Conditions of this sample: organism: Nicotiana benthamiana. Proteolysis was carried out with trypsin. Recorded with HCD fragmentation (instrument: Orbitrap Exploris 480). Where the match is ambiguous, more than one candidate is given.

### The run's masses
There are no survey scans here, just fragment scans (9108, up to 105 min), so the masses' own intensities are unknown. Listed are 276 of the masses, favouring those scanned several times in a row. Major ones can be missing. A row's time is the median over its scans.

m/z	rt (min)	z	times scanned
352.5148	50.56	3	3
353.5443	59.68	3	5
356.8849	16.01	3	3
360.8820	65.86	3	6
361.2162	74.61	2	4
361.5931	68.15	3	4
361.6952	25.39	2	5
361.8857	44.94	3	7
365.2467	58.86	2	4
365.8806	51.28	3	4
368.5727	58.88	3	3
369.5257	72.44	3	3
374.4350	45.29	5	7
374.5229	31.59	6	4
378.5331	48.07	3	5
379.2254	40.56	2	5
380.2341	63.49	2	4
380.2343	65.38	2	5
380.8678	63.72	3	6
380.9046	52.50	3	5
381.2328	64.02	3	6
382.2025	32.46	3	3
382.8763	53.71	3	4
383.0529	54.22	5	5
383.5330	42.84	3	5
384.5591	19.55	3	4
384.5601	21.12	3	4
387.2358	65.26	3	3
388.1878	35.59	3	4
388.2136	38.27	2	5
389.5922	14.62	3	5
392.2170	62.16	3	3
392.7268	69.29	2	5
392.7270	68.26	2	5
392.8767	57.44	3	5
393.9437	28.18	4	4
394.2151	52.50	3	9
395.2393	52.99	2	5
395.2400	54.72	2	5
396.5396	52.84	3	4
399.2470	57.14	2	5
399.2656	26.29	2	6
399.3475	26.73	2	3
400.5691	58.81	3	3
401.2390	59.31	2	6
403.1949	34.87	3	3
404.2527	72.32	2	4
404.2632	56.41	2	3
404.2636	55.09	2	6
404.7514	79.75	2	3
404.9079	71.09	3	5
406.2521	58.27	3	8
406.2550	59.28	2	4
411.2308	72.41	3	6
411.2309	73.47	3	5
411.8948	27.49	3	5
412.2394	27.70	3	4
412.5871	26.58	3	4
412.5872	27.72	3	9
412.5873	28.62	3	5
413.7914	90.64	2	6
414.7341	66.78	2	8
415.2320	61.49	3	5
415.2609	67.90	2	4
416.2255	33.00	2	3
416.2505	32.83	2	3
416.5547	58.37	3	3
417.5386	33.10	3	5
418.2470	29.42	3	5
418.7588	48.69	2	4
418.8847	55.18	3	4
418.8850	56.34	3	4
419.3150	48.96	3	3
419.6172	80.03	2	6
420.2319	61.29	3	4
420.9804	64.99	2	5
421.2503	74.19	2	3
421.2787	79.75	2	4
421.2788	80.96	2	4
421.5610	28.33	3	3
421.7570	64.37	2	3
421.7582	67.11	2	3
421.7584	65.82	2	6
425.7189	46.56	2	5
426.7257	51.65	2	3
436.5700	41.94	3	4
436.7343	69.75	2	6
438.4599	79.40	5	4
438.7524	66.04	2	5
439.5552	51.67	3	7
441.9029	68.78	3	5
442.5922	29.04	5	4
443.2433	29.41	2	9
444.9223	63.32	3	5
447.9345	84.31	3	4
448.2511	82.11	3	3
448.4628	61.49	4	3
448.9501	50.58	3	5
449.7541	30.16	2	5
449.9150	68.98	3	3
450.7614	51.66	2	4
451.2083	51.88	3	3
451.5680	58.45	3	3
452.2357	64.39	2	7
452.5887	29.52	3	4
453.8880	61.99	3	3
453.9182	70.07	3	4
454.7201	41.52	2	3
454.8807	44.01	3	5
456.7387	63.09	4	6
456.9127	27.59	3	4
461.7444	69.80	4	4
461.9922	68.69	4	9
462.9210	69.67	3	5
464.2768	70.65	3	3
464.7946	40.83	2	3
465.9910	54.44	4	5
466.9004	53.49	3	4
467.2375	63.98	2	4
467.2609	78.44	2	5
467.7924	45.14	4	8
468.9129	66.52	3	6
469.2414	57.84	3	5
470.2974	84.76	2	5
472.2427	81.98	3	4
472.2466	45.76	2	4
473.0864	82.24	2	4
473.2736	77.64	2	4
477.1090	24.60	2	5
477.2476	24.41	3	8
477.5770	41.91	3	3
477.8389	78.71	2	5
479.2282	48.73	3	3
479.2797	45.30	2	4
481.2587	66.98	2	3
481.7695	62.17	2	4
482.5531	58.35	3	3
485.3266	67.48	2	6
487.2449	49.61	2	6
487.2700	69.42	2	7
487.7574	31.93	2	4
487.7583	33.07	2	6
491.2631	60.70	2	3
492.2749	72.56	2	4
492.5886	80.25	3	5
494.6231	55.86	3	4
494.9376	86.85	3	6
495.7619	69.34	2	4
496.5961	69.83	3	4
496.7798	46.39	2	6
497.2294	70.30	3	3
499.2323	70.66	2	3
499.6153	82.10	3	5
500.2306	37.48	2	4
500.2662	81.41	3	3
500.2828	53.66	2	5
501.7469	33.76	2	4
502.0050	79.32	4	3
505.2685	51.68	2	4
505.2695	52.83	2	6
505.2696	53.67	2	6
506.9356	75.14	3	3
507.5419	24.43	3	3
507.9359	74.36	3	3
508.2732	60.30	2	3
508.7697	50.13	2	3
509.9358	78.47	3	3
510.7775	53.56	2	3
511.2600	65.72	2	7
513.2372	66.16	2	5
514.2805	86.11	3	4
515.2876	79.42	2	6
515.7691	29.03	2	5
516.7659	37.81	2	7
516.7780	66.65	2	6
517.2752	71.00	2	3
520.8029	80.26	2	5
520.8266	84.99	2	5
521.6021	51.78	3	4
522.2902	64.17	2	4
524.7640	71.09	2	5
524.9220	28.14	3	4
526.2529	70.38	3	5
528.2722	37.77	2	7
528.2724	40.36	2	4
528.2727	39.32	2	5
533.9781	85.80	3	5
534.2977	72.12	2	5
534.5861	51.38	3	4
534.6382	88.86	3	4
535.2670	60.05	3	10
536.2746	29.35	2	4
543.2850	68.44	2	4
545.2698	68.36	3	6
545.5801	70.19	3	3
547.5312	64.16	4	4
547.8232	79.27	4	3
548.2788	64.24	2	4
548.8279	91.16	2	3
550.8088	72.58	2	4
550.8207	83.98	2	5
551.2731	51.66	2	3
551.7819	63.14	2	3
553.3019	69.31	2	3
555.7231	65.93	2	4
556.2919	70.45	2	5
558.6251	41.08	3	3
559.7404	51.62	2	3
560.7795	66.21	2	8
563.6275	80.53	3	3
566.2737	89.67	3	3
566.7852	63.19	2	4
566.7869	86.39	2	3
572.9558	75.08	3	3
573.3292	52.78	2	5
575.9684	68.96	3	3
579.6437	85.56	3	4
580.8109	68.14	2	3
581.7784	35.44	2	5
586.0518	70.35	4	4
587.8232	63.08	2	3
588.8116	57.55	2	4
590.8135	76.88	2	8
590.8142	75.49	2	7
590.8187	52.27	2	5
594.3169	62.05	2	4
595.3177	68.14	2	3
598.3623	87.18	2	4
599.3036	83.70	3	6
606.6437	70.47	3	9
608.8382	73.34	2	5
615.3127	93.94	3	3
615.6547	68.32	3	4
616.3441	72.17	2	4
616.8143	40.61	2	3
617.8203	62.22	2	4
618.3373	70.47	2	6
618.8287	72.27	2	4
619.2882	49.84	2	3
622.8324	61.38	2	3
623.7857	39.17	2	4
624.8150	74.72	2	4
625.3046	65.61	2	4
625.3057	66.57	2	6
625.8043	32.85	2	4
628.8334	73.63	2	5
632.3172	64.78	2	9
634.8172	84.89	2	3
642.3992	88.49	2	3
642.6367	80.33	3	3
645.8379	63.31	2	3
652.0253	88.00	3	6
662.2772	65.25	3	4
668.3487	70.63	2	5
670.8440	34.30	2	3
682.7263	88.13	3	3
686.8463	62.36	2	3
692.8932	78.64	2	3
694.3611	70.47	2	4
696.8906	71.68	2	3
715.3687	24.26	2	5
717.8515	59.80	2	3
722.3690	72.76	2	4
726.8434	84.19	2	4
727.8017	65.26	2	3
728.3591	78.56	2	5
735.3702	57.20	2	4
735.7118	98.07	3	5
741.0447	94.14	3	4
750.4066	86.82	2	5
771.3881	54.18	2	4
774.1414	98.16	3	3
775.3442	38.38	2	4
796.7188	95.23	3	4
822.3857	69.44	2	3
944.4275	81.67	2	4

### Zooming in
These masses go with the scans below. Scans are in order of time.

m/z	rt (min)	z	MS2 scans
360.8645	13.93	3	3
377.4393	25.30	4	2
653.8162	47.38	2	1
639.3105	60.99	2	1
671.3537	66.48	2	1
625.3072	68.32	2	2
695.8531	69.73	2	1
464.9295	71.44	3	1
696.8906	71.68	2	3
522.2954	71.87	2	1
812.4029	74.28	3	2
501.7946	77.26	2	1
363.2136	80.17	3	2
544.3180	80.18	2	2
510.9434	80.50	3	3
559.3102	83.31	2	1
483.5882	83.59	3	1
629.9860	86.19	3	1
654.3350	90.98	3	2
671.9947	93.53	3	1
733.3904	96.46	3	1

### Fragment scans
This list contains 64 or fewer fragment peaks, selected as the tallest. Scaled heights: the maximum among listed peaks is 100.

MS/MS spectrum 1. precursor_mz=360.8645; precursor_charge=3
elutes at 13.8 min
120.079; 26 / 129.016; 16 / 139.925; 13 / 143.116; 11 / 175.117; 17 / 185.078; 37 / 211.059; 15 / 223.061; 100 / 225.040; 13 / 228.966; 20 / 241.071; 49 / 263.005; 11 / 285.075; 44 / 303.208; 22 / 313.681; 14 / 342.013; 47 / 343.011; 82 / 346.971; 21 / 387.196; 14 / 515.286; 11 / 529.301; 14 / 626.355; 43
Proposed sequence: VNSGPPPEKR
How sure: highly likely
Fragment ions: 626.355 -> y5+, 303.208 -> y2+, 175.117 -> y1+, 313.681 -> y5++, 529.301 -> y4+

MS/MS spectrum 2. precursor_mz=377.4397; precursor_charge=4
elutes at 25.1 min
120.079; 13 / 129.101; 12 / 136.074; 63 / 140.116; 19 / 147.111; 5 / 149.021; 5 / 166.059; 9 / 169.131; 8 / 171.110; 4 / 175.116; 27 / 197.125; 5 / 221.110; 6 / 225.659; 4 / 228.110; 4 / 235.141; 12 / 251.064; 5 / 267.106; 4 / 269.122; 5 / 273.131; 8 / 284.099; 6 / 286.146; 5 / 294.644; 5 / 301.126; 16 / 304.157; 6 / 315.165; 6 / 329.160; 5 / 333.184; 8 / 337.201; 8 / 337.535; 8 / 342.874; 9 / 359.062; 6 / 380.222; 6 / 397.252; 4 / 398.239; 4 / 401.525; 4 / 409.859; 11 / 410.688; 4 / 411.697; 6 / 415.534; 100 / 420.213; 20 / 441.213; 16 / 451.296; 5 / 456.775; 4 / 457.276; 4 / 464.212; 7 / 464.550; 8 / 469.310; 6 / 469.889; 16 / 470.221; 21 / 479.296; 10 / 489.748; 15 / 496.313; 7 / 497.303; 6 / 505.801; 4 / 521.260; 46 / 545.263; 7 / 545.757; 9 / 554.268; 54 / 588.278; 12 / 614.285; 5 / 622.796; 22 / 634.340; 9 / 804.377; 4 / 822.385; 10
Proposed sequence: VYHERPHFHER
How sure: almost certain
Fragment ions: 415.534 -> y9+++, 136.074 -> immonium Y, 554.268 -> y8++, 175.116 -> y1+, 622.796 -> y9++, 470.221 -> y10+++ iso1, 441.213 -> y3+, 301.126 -> internal YH, 469.889 -> y10+++, 489.748 -> y7++, 120.079 -> immonium F, 588.278 -> y4+, 235.141 -> a2+, 822.385 -> y6+, 545.757 -> y8-NH3++, 273.131 -> internal YH-CO, 545.263 -> y8-H2O++, 304.157 -> y2+, 411.697 -> y6++, 221.110 -> y3++, 294.644 -> y4++, 614.285 -> y9-NH3++, 286.146 -> y2-H2O+, 267.106 -> internal HE, 804.377 -> y6-H2O+

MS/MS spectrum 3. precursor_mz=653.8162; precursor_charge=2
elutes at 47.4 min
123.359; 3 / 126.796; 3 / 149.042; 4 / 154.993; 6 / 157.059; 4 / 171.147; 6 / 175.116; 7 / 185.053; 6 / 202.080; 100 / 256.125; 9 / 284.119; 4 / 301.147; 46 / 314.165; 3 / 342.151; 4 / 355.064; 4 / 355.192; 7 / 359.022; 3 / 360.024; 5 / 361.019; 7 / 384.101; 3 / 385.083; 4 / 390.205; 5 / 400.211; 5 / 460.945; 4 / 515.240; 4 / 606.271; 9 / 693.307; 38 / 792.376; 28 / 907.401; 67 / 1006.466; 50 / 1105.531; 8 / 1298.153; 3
Proposed sequence: SNVVDVSSETNR
How sure: almost certain
Fragment ions: 202.080 -> b2+, 907.401 -> y8+, 1006.466 -> y9+, 301.147 -> b3+, 693.307 -> y6+, 792.376 -> y7+, 606.271 -> y5+, 1105.531 -> y10+, 175.116 -> y1+, 185.053 -> b2-NH3+, 390.205 -> y3+, 400.211 -> b4+, 284.119 -> b3-NH3+, 515.240 -> b5+, 314.165 -> internal VVD

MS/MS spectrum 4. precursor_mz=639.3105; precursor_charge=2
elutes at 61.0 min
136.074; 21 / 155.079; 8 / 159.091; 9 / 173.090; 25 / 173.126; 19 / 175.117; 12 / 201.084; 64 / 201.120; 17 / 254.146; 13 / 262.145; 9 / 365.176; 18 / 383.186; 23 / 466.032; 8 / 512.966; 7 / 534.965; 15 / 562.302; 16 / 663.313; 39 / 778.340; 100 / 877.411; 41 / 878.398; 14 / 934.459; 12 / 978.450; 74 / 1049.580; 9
Proposed sequence: EAVTVDC[Carbamidomethyl]LQSR
How sure: almost certain
Fragment ions: 778.340 -> y6+, 978.450 -> y8+, 201.084 -> b2+, 877.411 -> y7+, 663.313 -> y5+, 173.090 -> a2+, 383.186 -> b4-H2O+, 173.126 -> internal VT-CO, 201.120 -> internal VT, 175.117 -> y1+, 262.145 -> y2+

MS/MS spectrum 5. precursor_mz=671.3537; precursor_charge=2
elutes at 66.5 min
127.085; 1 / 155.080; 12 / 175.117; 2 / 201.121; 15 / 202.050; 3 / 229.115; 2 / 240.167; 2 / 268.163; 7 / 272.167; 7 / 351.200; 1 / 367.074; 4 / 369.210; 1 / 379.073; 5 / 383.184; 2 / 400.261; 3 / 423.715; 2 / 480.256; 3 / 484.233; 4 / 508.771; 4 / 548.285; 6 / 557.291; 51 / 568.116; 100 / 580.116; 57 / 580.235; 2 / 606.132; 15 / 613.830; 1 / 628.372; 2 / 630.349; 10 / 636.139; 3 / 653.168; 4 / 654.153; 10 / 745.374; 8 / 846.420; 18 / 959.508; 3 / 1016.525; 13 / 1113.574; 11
Proposed sequence: DLPGLTDTEKPR
How sure: almost certain
Fragment ions: 557.291 -> y10++, 846.420 -> y7+, 201.121 -> a2+, 1016.525 -> y9+, 155.080 -> internal PG, 1113.574 -> y10+, 630.349 -> y5+, 745.374 -> y6+, 268.163 -> internal LPG, 272.167 -> y2+, 548.285 -> y10-H2O++, 484.233 -> internal PGLTD, 508.771 -> y9++, 959.508 -> y8+, 400.261 -> y3+, 480.256 -> y8++, 229.115 -> b2+, 423.715 -> y7++, 175.117 -> y1+, 383.184 -> b4+, 369.210 -> internal PGLT, 127.085 -> internal PG-CO, 613.830 -> y11++

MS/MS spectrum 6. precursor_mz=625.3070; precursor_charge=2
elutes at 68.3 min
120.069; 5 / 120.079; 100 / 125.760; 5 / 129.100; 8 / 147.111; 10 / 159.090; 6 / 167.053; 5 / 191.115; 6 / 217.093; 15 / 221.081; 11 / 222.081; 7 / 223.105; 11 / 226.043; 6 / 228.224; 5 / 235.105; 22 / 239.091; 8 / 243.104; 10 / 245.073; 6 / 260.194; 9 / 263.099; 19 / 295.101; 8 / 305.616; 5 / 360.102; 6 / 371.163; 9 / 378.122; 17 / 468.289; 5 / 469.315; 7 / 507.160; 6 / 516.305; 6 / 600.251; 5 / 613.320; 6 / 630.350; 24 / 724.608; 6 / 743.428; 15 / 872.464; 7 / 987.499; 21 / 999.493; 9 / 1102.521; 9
Proposed sequence: FDDEINQQLK
How sure: almost certain
Fragment ions: 120.079 -> immonium F, 630.350 -> y5+, 235.105 -> a2+, 987.499 -> y8+, 263.099 -> b2+, 378.122 -> b3+, 743.428 -> y6+, 243.104 -> internal NQ, 147.111 -> y1+, 260.194 -> y2+, 371.163 -> internal NQQ, 1102.521 -> y9+, 129.100 -> y1-H2O+, 872.464 -> y7+, 245.073 -> internal DE, 613.320 -> y5-NH3+, 516.305 -> y4+, 507.160 -> b4+

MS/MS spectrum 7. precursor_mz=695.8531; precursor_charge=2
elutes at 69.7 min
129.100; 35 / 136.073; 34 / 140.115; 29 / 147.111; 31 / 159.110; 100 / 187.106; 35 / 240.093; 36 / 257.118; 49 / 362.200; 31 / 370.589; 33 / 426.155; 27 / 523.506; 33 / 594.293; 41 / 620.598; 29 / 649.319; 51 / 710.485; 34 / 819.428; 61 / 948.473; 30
Proposed sequence: SVQQEGLTWGASK
How sure: almost certain
Fragment ions: 159.110 -> a2+, 819.428 -> y8+, 649.319 -> y6+, 129.100 -> y1-H2O+, 187.106 -> b2+, 362.200 -> y4+, 147.111 -> y1+, 948.473 -> y9+

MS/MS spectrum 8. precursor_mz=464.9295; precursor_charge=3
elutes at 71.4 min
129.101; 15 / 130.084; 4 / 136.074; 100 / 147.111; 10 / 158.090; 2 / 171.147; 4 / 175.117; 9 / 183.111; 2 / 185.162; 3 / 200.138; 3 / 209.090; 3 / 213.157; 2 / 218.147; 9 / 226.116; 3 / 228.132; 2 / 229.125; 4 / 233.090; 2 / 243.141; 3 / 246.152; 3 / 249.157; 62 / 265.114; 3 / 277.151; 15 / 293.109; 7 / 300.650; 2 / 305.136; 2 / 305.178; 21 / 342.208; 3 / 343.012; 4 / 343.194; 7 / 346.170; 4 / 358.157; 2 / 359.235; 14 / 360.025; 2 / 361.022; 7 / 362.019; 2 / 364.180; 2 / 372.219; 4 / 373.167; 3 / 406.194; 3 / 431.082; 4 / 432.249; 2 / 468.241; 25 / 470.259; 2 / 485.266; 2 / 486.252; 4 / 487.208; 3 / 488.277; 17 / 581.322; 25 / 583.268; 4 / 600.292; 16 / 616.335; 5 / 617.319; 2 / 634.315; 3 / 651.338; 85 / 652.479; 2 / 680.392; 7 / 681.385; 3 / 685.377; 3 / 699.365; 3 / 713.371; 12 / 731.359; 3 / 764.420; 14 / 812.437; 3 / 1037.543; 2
Proposed sequence: LNKEDIVLYSAK
How sure: about even
Also possible: LNKEDLVLYSAK (about even)
Fragment ions for the first candidate: 136.074 -> immonium Y, 249.157 -> internal LY-CO, 468.241 -> y4+, 581.322 -> y5+, 305.178 -> y3+, 600.292 -> b5+, 277.151 -> internal LY, 129.101 -> y1-H2O+, 713.371 -> b6+, 147.111 -> y1+, 218.147 -> y2+, 680.392 -> y6+, 486.252 -> internal KEDI, 346.170 -> internal LYS-H2O, 130.084 -> y1-NH3+, 583.268 -> b5-NH3+, 487.208 -> internal NKED, 185.162 -> internal IV-CO, 812.437 -> b7+, 200.138 -> a2+, 373.167 -> internal KED, 243.141 -> b4++, 685.377 -> a6+, 300.650 -> b5++, 364.180 -> internal LYS, 1037.543 -> y9+, 213.157 -> internal IV, 228.132 -> b2+, 358.157 -> internal EDI, 485.266 -> b4+

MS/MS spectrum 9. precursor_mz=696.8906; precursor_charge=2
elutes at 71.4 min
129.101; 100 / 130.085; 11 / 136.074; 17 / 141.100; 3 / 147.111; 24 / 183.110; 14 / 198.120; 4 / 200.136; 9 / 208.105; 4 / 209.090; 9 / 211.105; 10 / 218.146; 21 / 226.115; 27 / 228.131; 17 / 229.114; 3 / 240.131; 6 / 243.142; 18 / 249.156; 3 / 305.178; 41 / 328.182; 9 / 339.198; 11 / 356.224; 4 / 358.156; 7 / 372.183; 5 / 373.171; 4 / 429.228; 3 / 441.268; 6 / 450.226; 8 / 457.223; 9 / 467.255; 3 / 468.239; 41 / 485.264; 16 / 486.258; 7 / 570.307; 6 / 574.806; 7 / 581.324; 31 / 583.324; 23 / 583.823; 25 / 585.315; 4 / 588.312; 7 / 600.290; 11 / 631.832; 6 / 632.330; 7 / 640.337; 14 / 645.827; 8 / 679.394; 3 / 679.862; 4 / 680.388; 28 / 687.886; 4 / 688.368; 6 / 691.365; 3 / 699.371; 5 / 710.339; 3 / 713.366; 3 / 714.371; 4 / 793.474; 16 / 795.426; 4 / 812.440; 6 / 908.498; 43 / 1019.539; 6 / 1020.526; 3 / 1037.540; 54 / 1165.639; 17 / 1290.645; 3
Proposed sequence: LNKEDIVLYSAK
How sure: about even
Also possible: LNKEDLVLYSAK (about even)
Fragment ions for the first candidate: 129.101 -> y1-H2O+, 1037.540 -> y9+, 908.498 -> y8+, 468.239 -> y4+, 305.178 -> y3+, 581.324 -> y5+, 680.388 -> y6+, 583.823 -> y10++ iso1, 147.111 -> y1+, 583.324 -> y10++, 218.146 -> y2+, 243.142 -> internal NK, 1165.639 -> y10+, 228.131 -> b2+, 136.074 -> immonium Y, 793.474 -> y7+, 485.264 -> b4+, 640.337 -> y11++, 600.290 -> b5+, 339.198 -> b3-NH3+, 130.085 -> y1-NH3+, 211.105 -> b2-NH3+, 200.136 -> a2+, 328.182 -> internal DIV, 457.223 -> internal EDIV, 450.226 -> y4-H2O+, 358.156 -> internal EDI, 588.312 -> b10++, 632.330 -> y11-NH3++ iso1, 574.806 -> y10-NH3++, 688.368 -> precursor-NH3++, 812.440 -> b7+, 441.268 -> internal DIVL, 631.832 -> y11-NH3++, 372.183 -> internal NKE, 356.224 -> b3+, 713.366 -> b6+, 467.255 -> b4-H2O+, 229.114 -> internal DI

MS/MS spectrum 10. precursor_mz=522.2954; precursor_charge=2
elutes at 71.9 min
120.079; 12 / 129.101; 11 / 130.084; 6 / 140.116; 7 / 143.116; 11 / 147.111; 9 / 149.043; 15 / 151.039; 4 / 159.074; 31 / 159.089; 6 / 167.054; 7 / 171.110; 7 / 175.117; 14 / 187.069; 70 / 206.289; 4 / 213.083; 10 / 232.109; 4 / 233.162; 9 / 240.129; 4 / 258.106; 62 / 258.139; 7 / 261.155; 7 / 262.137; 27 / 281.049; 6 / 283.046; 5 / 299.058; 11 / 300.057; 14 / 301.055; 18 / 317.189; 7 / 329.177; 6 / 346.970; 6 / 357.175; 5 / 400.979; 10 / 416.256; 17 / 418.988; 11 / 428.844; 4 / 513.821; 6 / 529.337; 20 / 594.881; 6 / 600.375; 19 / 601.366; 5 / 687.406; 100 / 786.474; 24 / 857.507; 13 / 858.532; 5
Proposed sequence: DAAVSAIVAAR
How sure: almost certain
Fragment ions: 687.406 -> y7+, 187.069 -> b2+, 258.106 -> b3+, 159.074 -> a2+, 786.474 -> y8+, 529.337 -> y5+, 600.375 -> y6+, 416.256 -> y4+, 175.117 -> y1+, 857.507 -> y9+, 143.116 -> internal AV-CO, 258.139 -> internal AVS, 171.110 -> internal AV, 317.189 -> y3+, 329.177 -> a4+, 357.175 -> b4+, 240.129 -> internal AVS-H2O

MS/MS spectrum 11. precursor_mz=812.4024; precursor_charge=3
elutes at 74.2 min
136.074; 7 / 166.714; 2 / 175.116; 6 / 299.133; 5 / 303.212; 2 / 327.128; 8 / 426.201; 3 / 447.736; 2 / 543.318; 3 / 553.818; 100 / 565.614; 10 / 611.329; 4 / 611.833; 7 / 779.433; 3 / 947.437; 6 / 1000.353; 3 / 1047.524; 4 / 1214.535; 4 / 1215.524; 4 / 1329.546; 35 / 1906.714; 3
Proposed sequence: YYVVTDSRDDDPVNPRPGTLR
How sure: highly likely
Fragment ions: 553.818 -> y10++, 1329.546 -> b11+, 327.128 -> b2+, 136.074 -> immonium Y, 175.116 -> y1+, 947.437 -> y17-NH3++, 299.133 -> a2+, 611.329 -> y11++, 1214.535 -> b10+, 426.201 -> b3+, 543.318 -> y5+, 779.433 -> y7-NH3+

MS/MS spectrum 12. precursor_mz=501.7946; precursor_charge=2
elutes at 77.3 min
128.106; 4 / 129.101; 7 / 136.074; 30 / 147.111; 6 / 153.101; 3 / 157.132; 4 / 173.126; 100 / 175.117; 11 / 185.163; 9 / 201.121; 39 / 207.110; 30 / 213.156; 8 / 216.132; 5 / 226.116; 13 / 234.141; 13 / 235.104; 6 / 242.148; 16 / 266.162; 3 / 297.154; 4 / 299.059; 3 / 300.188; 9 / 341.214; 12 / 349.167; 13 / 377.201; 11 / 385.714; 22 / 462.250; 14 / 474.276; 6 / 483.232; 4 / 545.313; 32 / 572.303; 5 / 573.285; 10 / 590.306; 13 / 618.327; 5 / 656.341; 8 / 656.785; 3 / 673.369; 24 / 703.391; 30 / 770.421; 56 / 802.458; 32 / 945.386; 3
Proposed sequence: SIVLQIDSK
How sure: almost certain
Fragment ions: 173.126 -> a2+, 201.121 -> b2+, 802.458 -> y7+, 703.391 -> y6+, 242.148 -> internal LQ, 462.250 -> y4+, 234.141 -> y2+, 590.306 -> y5+, 349.167 -> y3+, 341.214 -> internal VLQ, 573.285 -> y5-NH3+, 185.163 -> internal IV-CO, 300.188 -> b3+, 213.156 -> internal IV, 129.101 -> y1-H2O+, 147.111 -> y1+, 572.303 -> y5-H2O+, 216.132 -> y2-H2O+
Another precursor seems to contribute: AYPQAWIR [z=2] - 175.117 -> y1+, 235.104 -> b2+, 474.276 -> y3+, 545.313 -> y4+, 673.369 -> y5+, 770.421 -> y6+

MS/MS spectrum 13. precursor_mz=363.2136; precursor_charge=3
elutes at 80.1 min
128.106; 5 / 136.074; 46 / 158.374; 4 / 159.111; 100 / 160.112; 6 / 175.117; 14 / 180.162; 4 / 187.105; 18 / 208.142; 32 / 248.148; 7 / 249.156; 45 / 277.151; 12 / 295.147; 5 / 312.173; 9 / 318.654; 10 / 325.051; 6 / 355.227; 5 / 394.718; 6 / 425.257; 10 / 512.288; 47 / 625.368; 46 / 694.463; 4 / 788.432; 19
Proposed sequence: SVLYISLHR
How sure: almost certain
Fragment ions: 159.111 -> a2+, 512.288 -> y4+, 625.368 -> y5+, 136.074 -> immonium Y, 249.156 -> internal LY-CO, 788.432 -> y6+, 187.105 -> b2+, 175.117 -> y1+, 277.151 -> internal LY, 425.257 -> y3+, 312.173 -> y2+, 160.112 -> a2+ iso1, 394.718 -> y6++, 295.147 -> y2-NH3+

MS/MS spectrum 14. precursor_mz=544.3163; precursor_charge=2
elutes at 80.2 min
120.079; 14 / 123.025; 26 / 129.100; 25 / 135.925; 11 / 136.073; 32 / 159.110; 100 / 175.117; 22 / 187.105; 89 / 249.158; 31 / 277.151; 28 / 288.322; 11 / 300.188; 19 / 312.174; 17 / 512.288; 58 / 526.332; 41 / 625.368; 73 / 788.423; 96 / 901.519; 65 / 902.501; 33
The same neutral mass as scan 13, in a different charge state and at about the same time. Shared peaks include that scan's b2+, y1+, y2+, y4+ and y5+.
Proposed sequence: SVLYISLHR
How sure: almost certain
Fragment ions: 159.110 -> a2+, 187.105 -> b2+, 625.368 -> y5+, 901.519 -> y7+, 512.288 -> y4+, 136.073 -> immonium Y, 249.158 -> internal LY-CO, 277.151 -> internal LY, 175.117 -> y1+, 300.188 -> b3+, 312.174 -> y2+

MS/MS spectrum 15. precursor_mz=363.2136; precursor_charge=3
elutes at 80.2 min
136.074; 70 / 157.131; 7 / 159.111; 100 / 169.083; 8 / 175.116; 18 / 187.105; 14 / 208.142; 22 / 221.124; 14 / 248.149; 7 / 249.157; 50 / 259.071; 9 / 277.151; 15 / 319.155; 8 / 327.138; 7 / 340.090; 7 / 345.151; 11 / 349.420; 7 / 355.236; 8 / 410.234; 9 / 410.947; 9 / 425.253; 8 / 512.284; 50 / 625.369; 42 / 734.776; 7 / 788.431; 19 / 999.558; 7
Same precursor as scan 13 and at about the same time. Recurring here: that scan's b2+, y1+, y3+, y4+, y5+ and y6+.
Proposed sequence: SVLYISLHR
How sure: almost certain
Fragment ions: 159.111 -> a2+, 136.074 -> immonium Y, 249.157 -> internal LY-CO, 512.284 -> y4+, 625.369 -> y5+, 788.431 -> y6+, 175.116 -> y1+, 277.151 -> internal LY, 187.105 -> b2+, 425.253 -> y3+

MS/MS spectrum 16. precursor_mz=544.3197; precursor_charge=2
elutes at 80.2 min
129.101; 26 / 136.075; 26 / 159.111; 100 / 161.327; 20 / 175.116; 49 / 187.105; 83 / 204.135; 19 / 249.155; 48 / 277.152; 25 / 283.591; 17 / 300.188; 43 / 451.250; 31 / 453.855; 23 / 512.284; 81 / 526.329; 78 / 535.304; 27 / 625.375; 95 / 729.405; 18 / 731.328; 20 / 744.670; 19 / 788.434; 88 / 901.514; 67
Same neutral mass as scan 13, at another charge and at about the same time. Shared peaks include that scan's b2+, y1+, y4+, y5+ and y6+.
Proposed sequence: SVLYISLHR
How sure: highly likely
Fragment ions: 159.111 -> a2+, 625.375 -> y5+, 788.434 -> y6+, 187.105 -> b2+, 512.284 -> y4+, 901.514 -> y7+, 175.116 -> y1+, 249.155 -> internal LY-CO, 300.188 -> b3+, 535.304 -> precursor-H2O++, 136.075 -> immonium Y, 277.152 -> internal LY

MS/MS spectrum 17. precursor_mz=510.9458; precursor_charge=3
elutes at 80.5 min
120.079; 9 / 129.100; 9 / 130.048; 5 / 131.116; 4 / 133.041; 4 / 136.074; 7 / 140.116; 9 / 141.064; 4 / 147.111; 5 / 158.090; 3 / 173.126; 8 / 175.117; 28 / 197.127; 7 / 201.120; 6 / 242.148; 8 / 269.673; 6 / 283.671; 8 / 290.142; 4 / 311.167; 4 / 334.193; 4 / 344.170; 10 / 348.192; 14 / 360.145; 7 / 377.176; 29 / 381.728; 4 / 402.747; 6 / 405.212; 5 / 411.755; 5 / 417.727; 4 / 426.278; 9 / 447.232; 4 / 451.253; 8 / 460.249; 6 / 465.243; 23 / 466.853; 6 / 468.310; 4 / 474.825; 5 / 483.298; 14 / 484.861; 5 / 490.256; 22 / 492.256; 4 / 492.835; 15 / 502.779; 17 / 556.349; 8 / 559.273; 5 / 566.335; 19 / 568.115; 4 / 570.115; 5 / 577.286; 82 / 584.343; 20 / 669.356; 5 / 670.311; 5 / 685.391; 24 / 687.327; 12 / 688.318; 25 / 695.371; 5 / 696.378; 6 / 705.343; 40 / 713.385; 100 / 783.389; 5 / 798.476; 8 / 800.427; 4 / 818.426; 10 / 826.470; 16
Proposed sequence: RVGLGTELQSLSDR
How sure: almost certain
Fragment ions: 713.385 -> b7+, 577.286 -> y5+, 705.343 -> y6+, 377.176 -> y3+, 175.117 -> y1+, 688.318 -> y6-NH3+, 685.391 -> a7+, 490.256 -> y4+, 584.343 -> b6+, 566.335 -> b6-H2O+, 826.470 -> b8+, 348.192 -> b7-H2O++, 483.298 -> b5+, 687.327 -> y6-H2O+, 818.426 -> y7+, 344.170 -> y6-H2O++, 120.079 -> b2-NH3++, 426.278 -> b4+, 173.126 -> internal SL-CO, 242.148 -> internal LQ, 798.476 -> a8+, 556.349 -> a6+, 283.671 -> b6-H2O++, 360.145 -> y3-NH3+, 201.120 -> internal SL, 695.371 -> b7-H2O+, 559.273 -> y5-H2O+, 290.142 -> y2+, 158.090 -> y1-NH3+

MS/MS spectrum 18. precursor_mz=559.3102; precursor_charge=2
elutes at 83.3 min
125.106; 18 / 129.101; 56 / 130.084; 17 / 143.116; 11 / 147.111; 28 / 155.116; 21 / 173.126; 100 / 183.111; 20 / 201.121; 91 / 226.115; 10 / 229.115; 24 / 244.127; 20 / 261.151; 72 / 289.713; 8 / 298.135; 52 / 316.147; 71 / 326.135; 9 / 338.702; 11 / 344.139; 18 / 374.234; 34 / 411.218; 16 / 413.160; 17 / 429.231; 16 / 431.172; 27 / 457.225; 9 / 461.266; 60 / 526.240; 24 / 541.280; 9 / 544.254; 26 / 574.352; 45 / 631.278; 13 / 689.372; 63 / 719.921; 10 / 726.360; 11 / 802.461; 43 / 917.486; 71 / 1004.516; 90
Proposed sequence: LSDLDLSLNK
How sure: almost certain
Fragment ions: 173.126 -> a2+, 201.121 -> b2+, 1004.516 -> y9+, 261.151 -> y2+, 917.486 -> y8+, 316.147 -> b3+, 689.372 -> y6+, 461.266 -> y4+, 129.101 -> y1-H2O+, 298.135 -> b3-H2O+, 574.352 -> y5+, 802.461 -> y7+, 374.234 -> y3+, 147.111 -> y1+, 431.172 -> internal SDLD, 544.254 -> b5+, 229.115 -> internal DL, 526.240 -> b5-H2O+, 244.127 -> y2-NH3+, 183.111 -> b2-H2O+, 344.139 -> internal DLD, 130.084 -> y1-NH3+, 411.218 -> b4-H2O+, 429.231 -> b4+, 726.360 -> b7-H2O+, 457.225 -> internal DLDL

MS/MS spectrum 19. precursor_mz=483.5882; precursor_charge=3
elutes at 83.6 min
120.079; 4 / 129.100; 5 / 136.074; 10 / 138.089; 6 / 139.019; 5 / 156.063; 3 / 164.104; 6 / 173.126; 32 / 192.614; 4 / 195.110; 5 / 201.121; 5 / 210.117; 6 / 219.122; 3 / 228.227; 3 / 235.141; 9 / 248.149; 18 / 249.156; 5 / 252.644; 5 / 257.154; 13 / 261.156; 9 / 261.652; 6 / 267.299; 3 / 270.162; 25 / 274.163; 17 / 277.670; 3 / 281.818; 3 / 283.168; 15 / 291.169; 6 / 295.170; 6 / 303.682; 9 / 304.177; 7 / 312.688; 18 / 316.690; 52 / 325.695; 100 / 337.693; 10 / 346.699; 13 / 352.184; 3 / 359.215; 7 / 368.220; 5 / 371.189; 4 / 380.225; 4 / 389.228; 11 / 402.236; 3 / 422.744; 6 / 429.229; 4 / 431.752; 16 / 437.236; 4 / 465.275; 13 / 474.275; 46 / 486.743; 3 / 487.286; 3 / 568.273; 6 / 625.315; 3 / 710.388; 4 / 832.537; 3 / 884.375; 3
Proposed sequence: TVLYDFHVVNGGK
How sure: almost certain
Fragment ions: 173.126 -> a2+, 136.074 -> immonium Y, 261.156 -> y3+, 568.273 -> y10++, 129.100 -> y1-H2O+, 201.121 -> b2+, 120.079 -> immonium F, 710.388 -> y7+, 429.229 -> y8++, 486.743 -> y9++

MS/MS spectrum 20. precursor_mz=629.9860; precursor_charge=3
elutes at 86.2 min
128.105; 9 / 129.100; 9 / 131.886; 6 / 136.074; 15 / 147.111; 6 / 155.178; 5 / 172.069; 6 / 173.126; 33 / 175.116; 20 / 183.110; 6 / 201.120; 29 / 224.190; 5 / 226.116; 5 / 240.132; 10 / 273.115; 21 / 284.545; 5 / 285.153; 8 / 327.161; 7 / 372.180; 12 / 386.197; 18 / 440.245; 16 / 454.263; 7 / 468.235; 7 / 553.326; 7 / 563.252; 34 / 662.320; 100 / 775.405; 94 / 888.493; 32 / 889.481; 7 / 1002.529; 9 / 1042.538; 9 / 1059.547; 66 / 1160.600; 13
Proposed sequence: no confident match

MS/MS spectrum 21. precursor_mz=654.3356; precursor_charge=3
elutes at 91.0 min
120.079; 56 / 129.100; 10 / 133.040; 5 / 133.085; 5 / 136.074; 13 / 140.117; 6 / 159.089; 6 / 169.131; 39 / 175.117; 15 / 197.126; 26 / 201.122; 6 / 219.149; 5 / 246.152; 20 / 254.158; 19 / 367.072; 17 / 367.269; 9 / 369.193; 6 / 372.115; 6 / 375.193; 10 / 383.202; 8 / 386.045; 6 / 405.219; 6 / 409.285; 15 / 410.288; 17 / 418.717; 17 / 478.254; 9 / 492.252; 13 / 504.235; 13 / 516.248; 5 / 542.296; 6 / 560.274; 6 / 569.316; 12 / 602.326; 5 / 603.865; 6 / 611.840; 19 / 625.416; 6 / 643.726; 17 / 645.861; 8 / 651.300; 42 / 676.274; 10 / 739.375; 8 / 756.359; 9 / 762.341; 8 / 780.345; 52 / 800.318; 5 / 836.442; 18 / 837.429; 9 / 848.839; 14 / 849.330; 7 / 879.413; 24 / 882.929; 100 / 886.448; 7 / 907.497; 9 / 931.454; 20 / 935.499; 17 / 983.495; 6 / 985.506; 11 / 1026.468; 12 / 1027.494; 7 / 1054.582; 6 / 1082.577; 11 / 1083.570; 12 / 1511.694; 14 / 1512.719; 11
Proposed sequence: VPPRPPGYAFVEFEEAR
How sure: almost certain
Fragment ions: 882.929 -> y15++, 120.079 -> immonium F, 780.345 -> y6+, 651.300 -> y5+, 169.131 -> a2+, 197.126 -> b2+, 879.413 -> y7+, 246.152 -> y2+, 931.454 -> y16++, 254.158 -> internal PR, 935.499 -> b9+, 175.117 -> y1+, 1511.694 -> y13+, 136.074 -> immonium Y, 504.235 -> y4+, 1026.468 -> y8+, 1082.577 -> b10+, 375.193 -> y3+, 756.359 -> y13++, 762.341 -> y6-H2O+

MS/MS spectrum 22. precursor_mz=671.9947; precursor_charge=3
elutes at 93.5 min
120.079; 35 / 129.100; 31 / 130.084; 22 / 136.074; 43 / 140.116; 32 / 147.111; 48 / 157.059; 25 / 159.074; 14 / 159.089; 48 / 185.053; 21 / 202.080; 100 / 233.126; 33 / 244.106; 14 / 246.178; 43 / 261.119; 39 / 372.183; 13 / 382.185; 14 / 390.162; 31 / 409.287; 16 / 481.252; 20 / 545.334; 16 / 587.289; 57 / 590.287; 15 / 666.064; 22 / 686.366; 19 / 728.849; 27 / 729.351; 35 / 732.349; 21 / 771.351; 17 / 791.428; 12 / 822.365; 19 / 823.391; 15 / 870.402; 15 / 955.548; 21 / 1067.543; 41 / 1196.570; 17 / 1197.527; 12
Proposed sequence: SNLGWPYEPFHVPEDVK
How sure: highly likely
Fragment ions: 202.080 -> b2+, 159.089 -> immonium W, 147.111 -> y1+, 136.074 -> immonium Y, 246.178 -> y2+, 1067.543 -> y9+, 261.119 -> internal PY, 729.351 -> y12++ iso1, 120.079 -> immonium F, 233.126 -> internal PY-CO, 390.162 -> internal PYE, 129.100 -> y1-H2O+, 728.849 -> y12++, 130.084 -> y1-NH3+, 185.053 -> b2-NH3+, 481.252 -> internal PFHV, 686.366 -> y6+, 1196.570 -> y10+, 590.287 -> y10-NH3++, 382.185 -> internal PFH, 244.106 -> internal GW, 372.183 -> b4+

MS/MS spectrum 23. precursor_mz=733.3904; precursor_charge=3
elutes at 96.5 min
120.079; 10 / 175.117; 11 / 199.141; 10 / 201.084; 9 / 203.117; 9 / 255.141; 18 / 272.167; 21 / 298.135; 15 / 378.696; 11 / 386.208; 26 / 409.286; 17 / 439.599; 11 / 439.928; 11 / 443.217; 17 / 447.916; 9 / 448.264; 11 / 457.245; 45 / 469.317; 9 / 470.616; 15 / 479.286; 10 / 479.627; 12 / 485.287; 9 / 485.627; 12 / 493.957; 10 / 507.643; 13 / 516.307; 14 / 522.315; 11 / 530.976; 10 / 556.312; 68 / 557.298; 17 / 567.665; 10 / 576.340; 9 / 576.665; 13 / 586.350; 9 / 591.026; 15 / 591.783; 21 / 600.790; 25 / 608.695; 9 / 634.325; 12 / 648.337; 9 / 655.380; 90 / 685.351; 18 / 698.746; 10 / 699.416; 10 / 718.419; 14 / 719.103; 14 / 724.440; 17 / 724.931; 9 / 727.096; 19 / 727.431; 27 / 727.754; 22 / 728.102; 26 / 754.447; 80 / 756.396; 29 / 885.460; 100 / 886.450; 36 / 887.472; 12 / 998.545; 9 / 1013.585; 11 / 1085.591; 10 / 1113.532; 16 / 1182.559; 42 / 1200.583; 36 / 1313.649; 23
Proposed sequence: RAGELSAAELDSLMVVVANPR
How sure: almost certain
Fragment ions: 655.380 -> y6+, 754.447 -> y7+, 556.312 -> y5+, 457.245 -> y4+, 1182.559 -> b12-H2O+, 1200.583 -> b12+, 756.396 -> b8+, 386.208 -> y3+, 600.790 -> b12++, 1313.649 -> b13+, 272.167 -> y2+, 591.783 -> b12-H2O++, 255.141 -> y2-NH3+, 685.351 -> b7+, 443.217 -> b9++, 1113.532 -> b11+, 175.117 -> y1+, 378.696 -> b8++, 1085.591 -> y10+, 199.141 -> internal VV, 648.337 -> b13-H2O++, 201.084 -> internal AE

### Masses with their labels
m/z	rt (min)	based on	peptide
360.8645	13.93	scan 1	VNSGPPPEKR
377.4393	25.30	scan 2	VYHERPHFHER
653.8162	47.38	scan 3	SNVVDVSSETNR
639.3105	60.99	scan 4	EAVTVDC[Carbamidomethyl]LQSR
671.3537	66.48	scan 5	DLPGLTDTEKPR
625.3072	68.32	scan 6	FDDEINQQLK
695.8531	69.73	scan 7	SVQQEGLTWGASK
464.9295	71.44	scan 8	LNKEDIVLYSAK (I or L uncertain)
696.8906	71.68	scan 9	LNKEDIVLYSAK (I or L uncertain)
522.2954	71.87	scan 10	DAAVSAIVAAR
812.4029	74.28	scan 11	YYVVTDSRDDDPVNPRPGTLR
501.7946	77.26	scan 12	SIVLQIDSK
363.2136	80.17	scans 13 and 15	SVLYISLHR
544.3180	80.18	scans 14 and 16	SVLYISLHR
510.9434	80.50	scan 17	RVGLGTELQSLSDR
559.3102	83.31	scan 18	LSDLDLSLNK
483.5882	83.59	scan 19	TVLYDFHVVNGGK
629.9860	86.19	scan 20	unknown
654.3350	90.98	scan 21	VPPRPPGYAFVEFEEAR
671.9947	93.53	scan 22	SNLGWPYEPFHVPEDVK
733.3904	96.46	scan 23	RAGELSAAELDSLMVVVANPR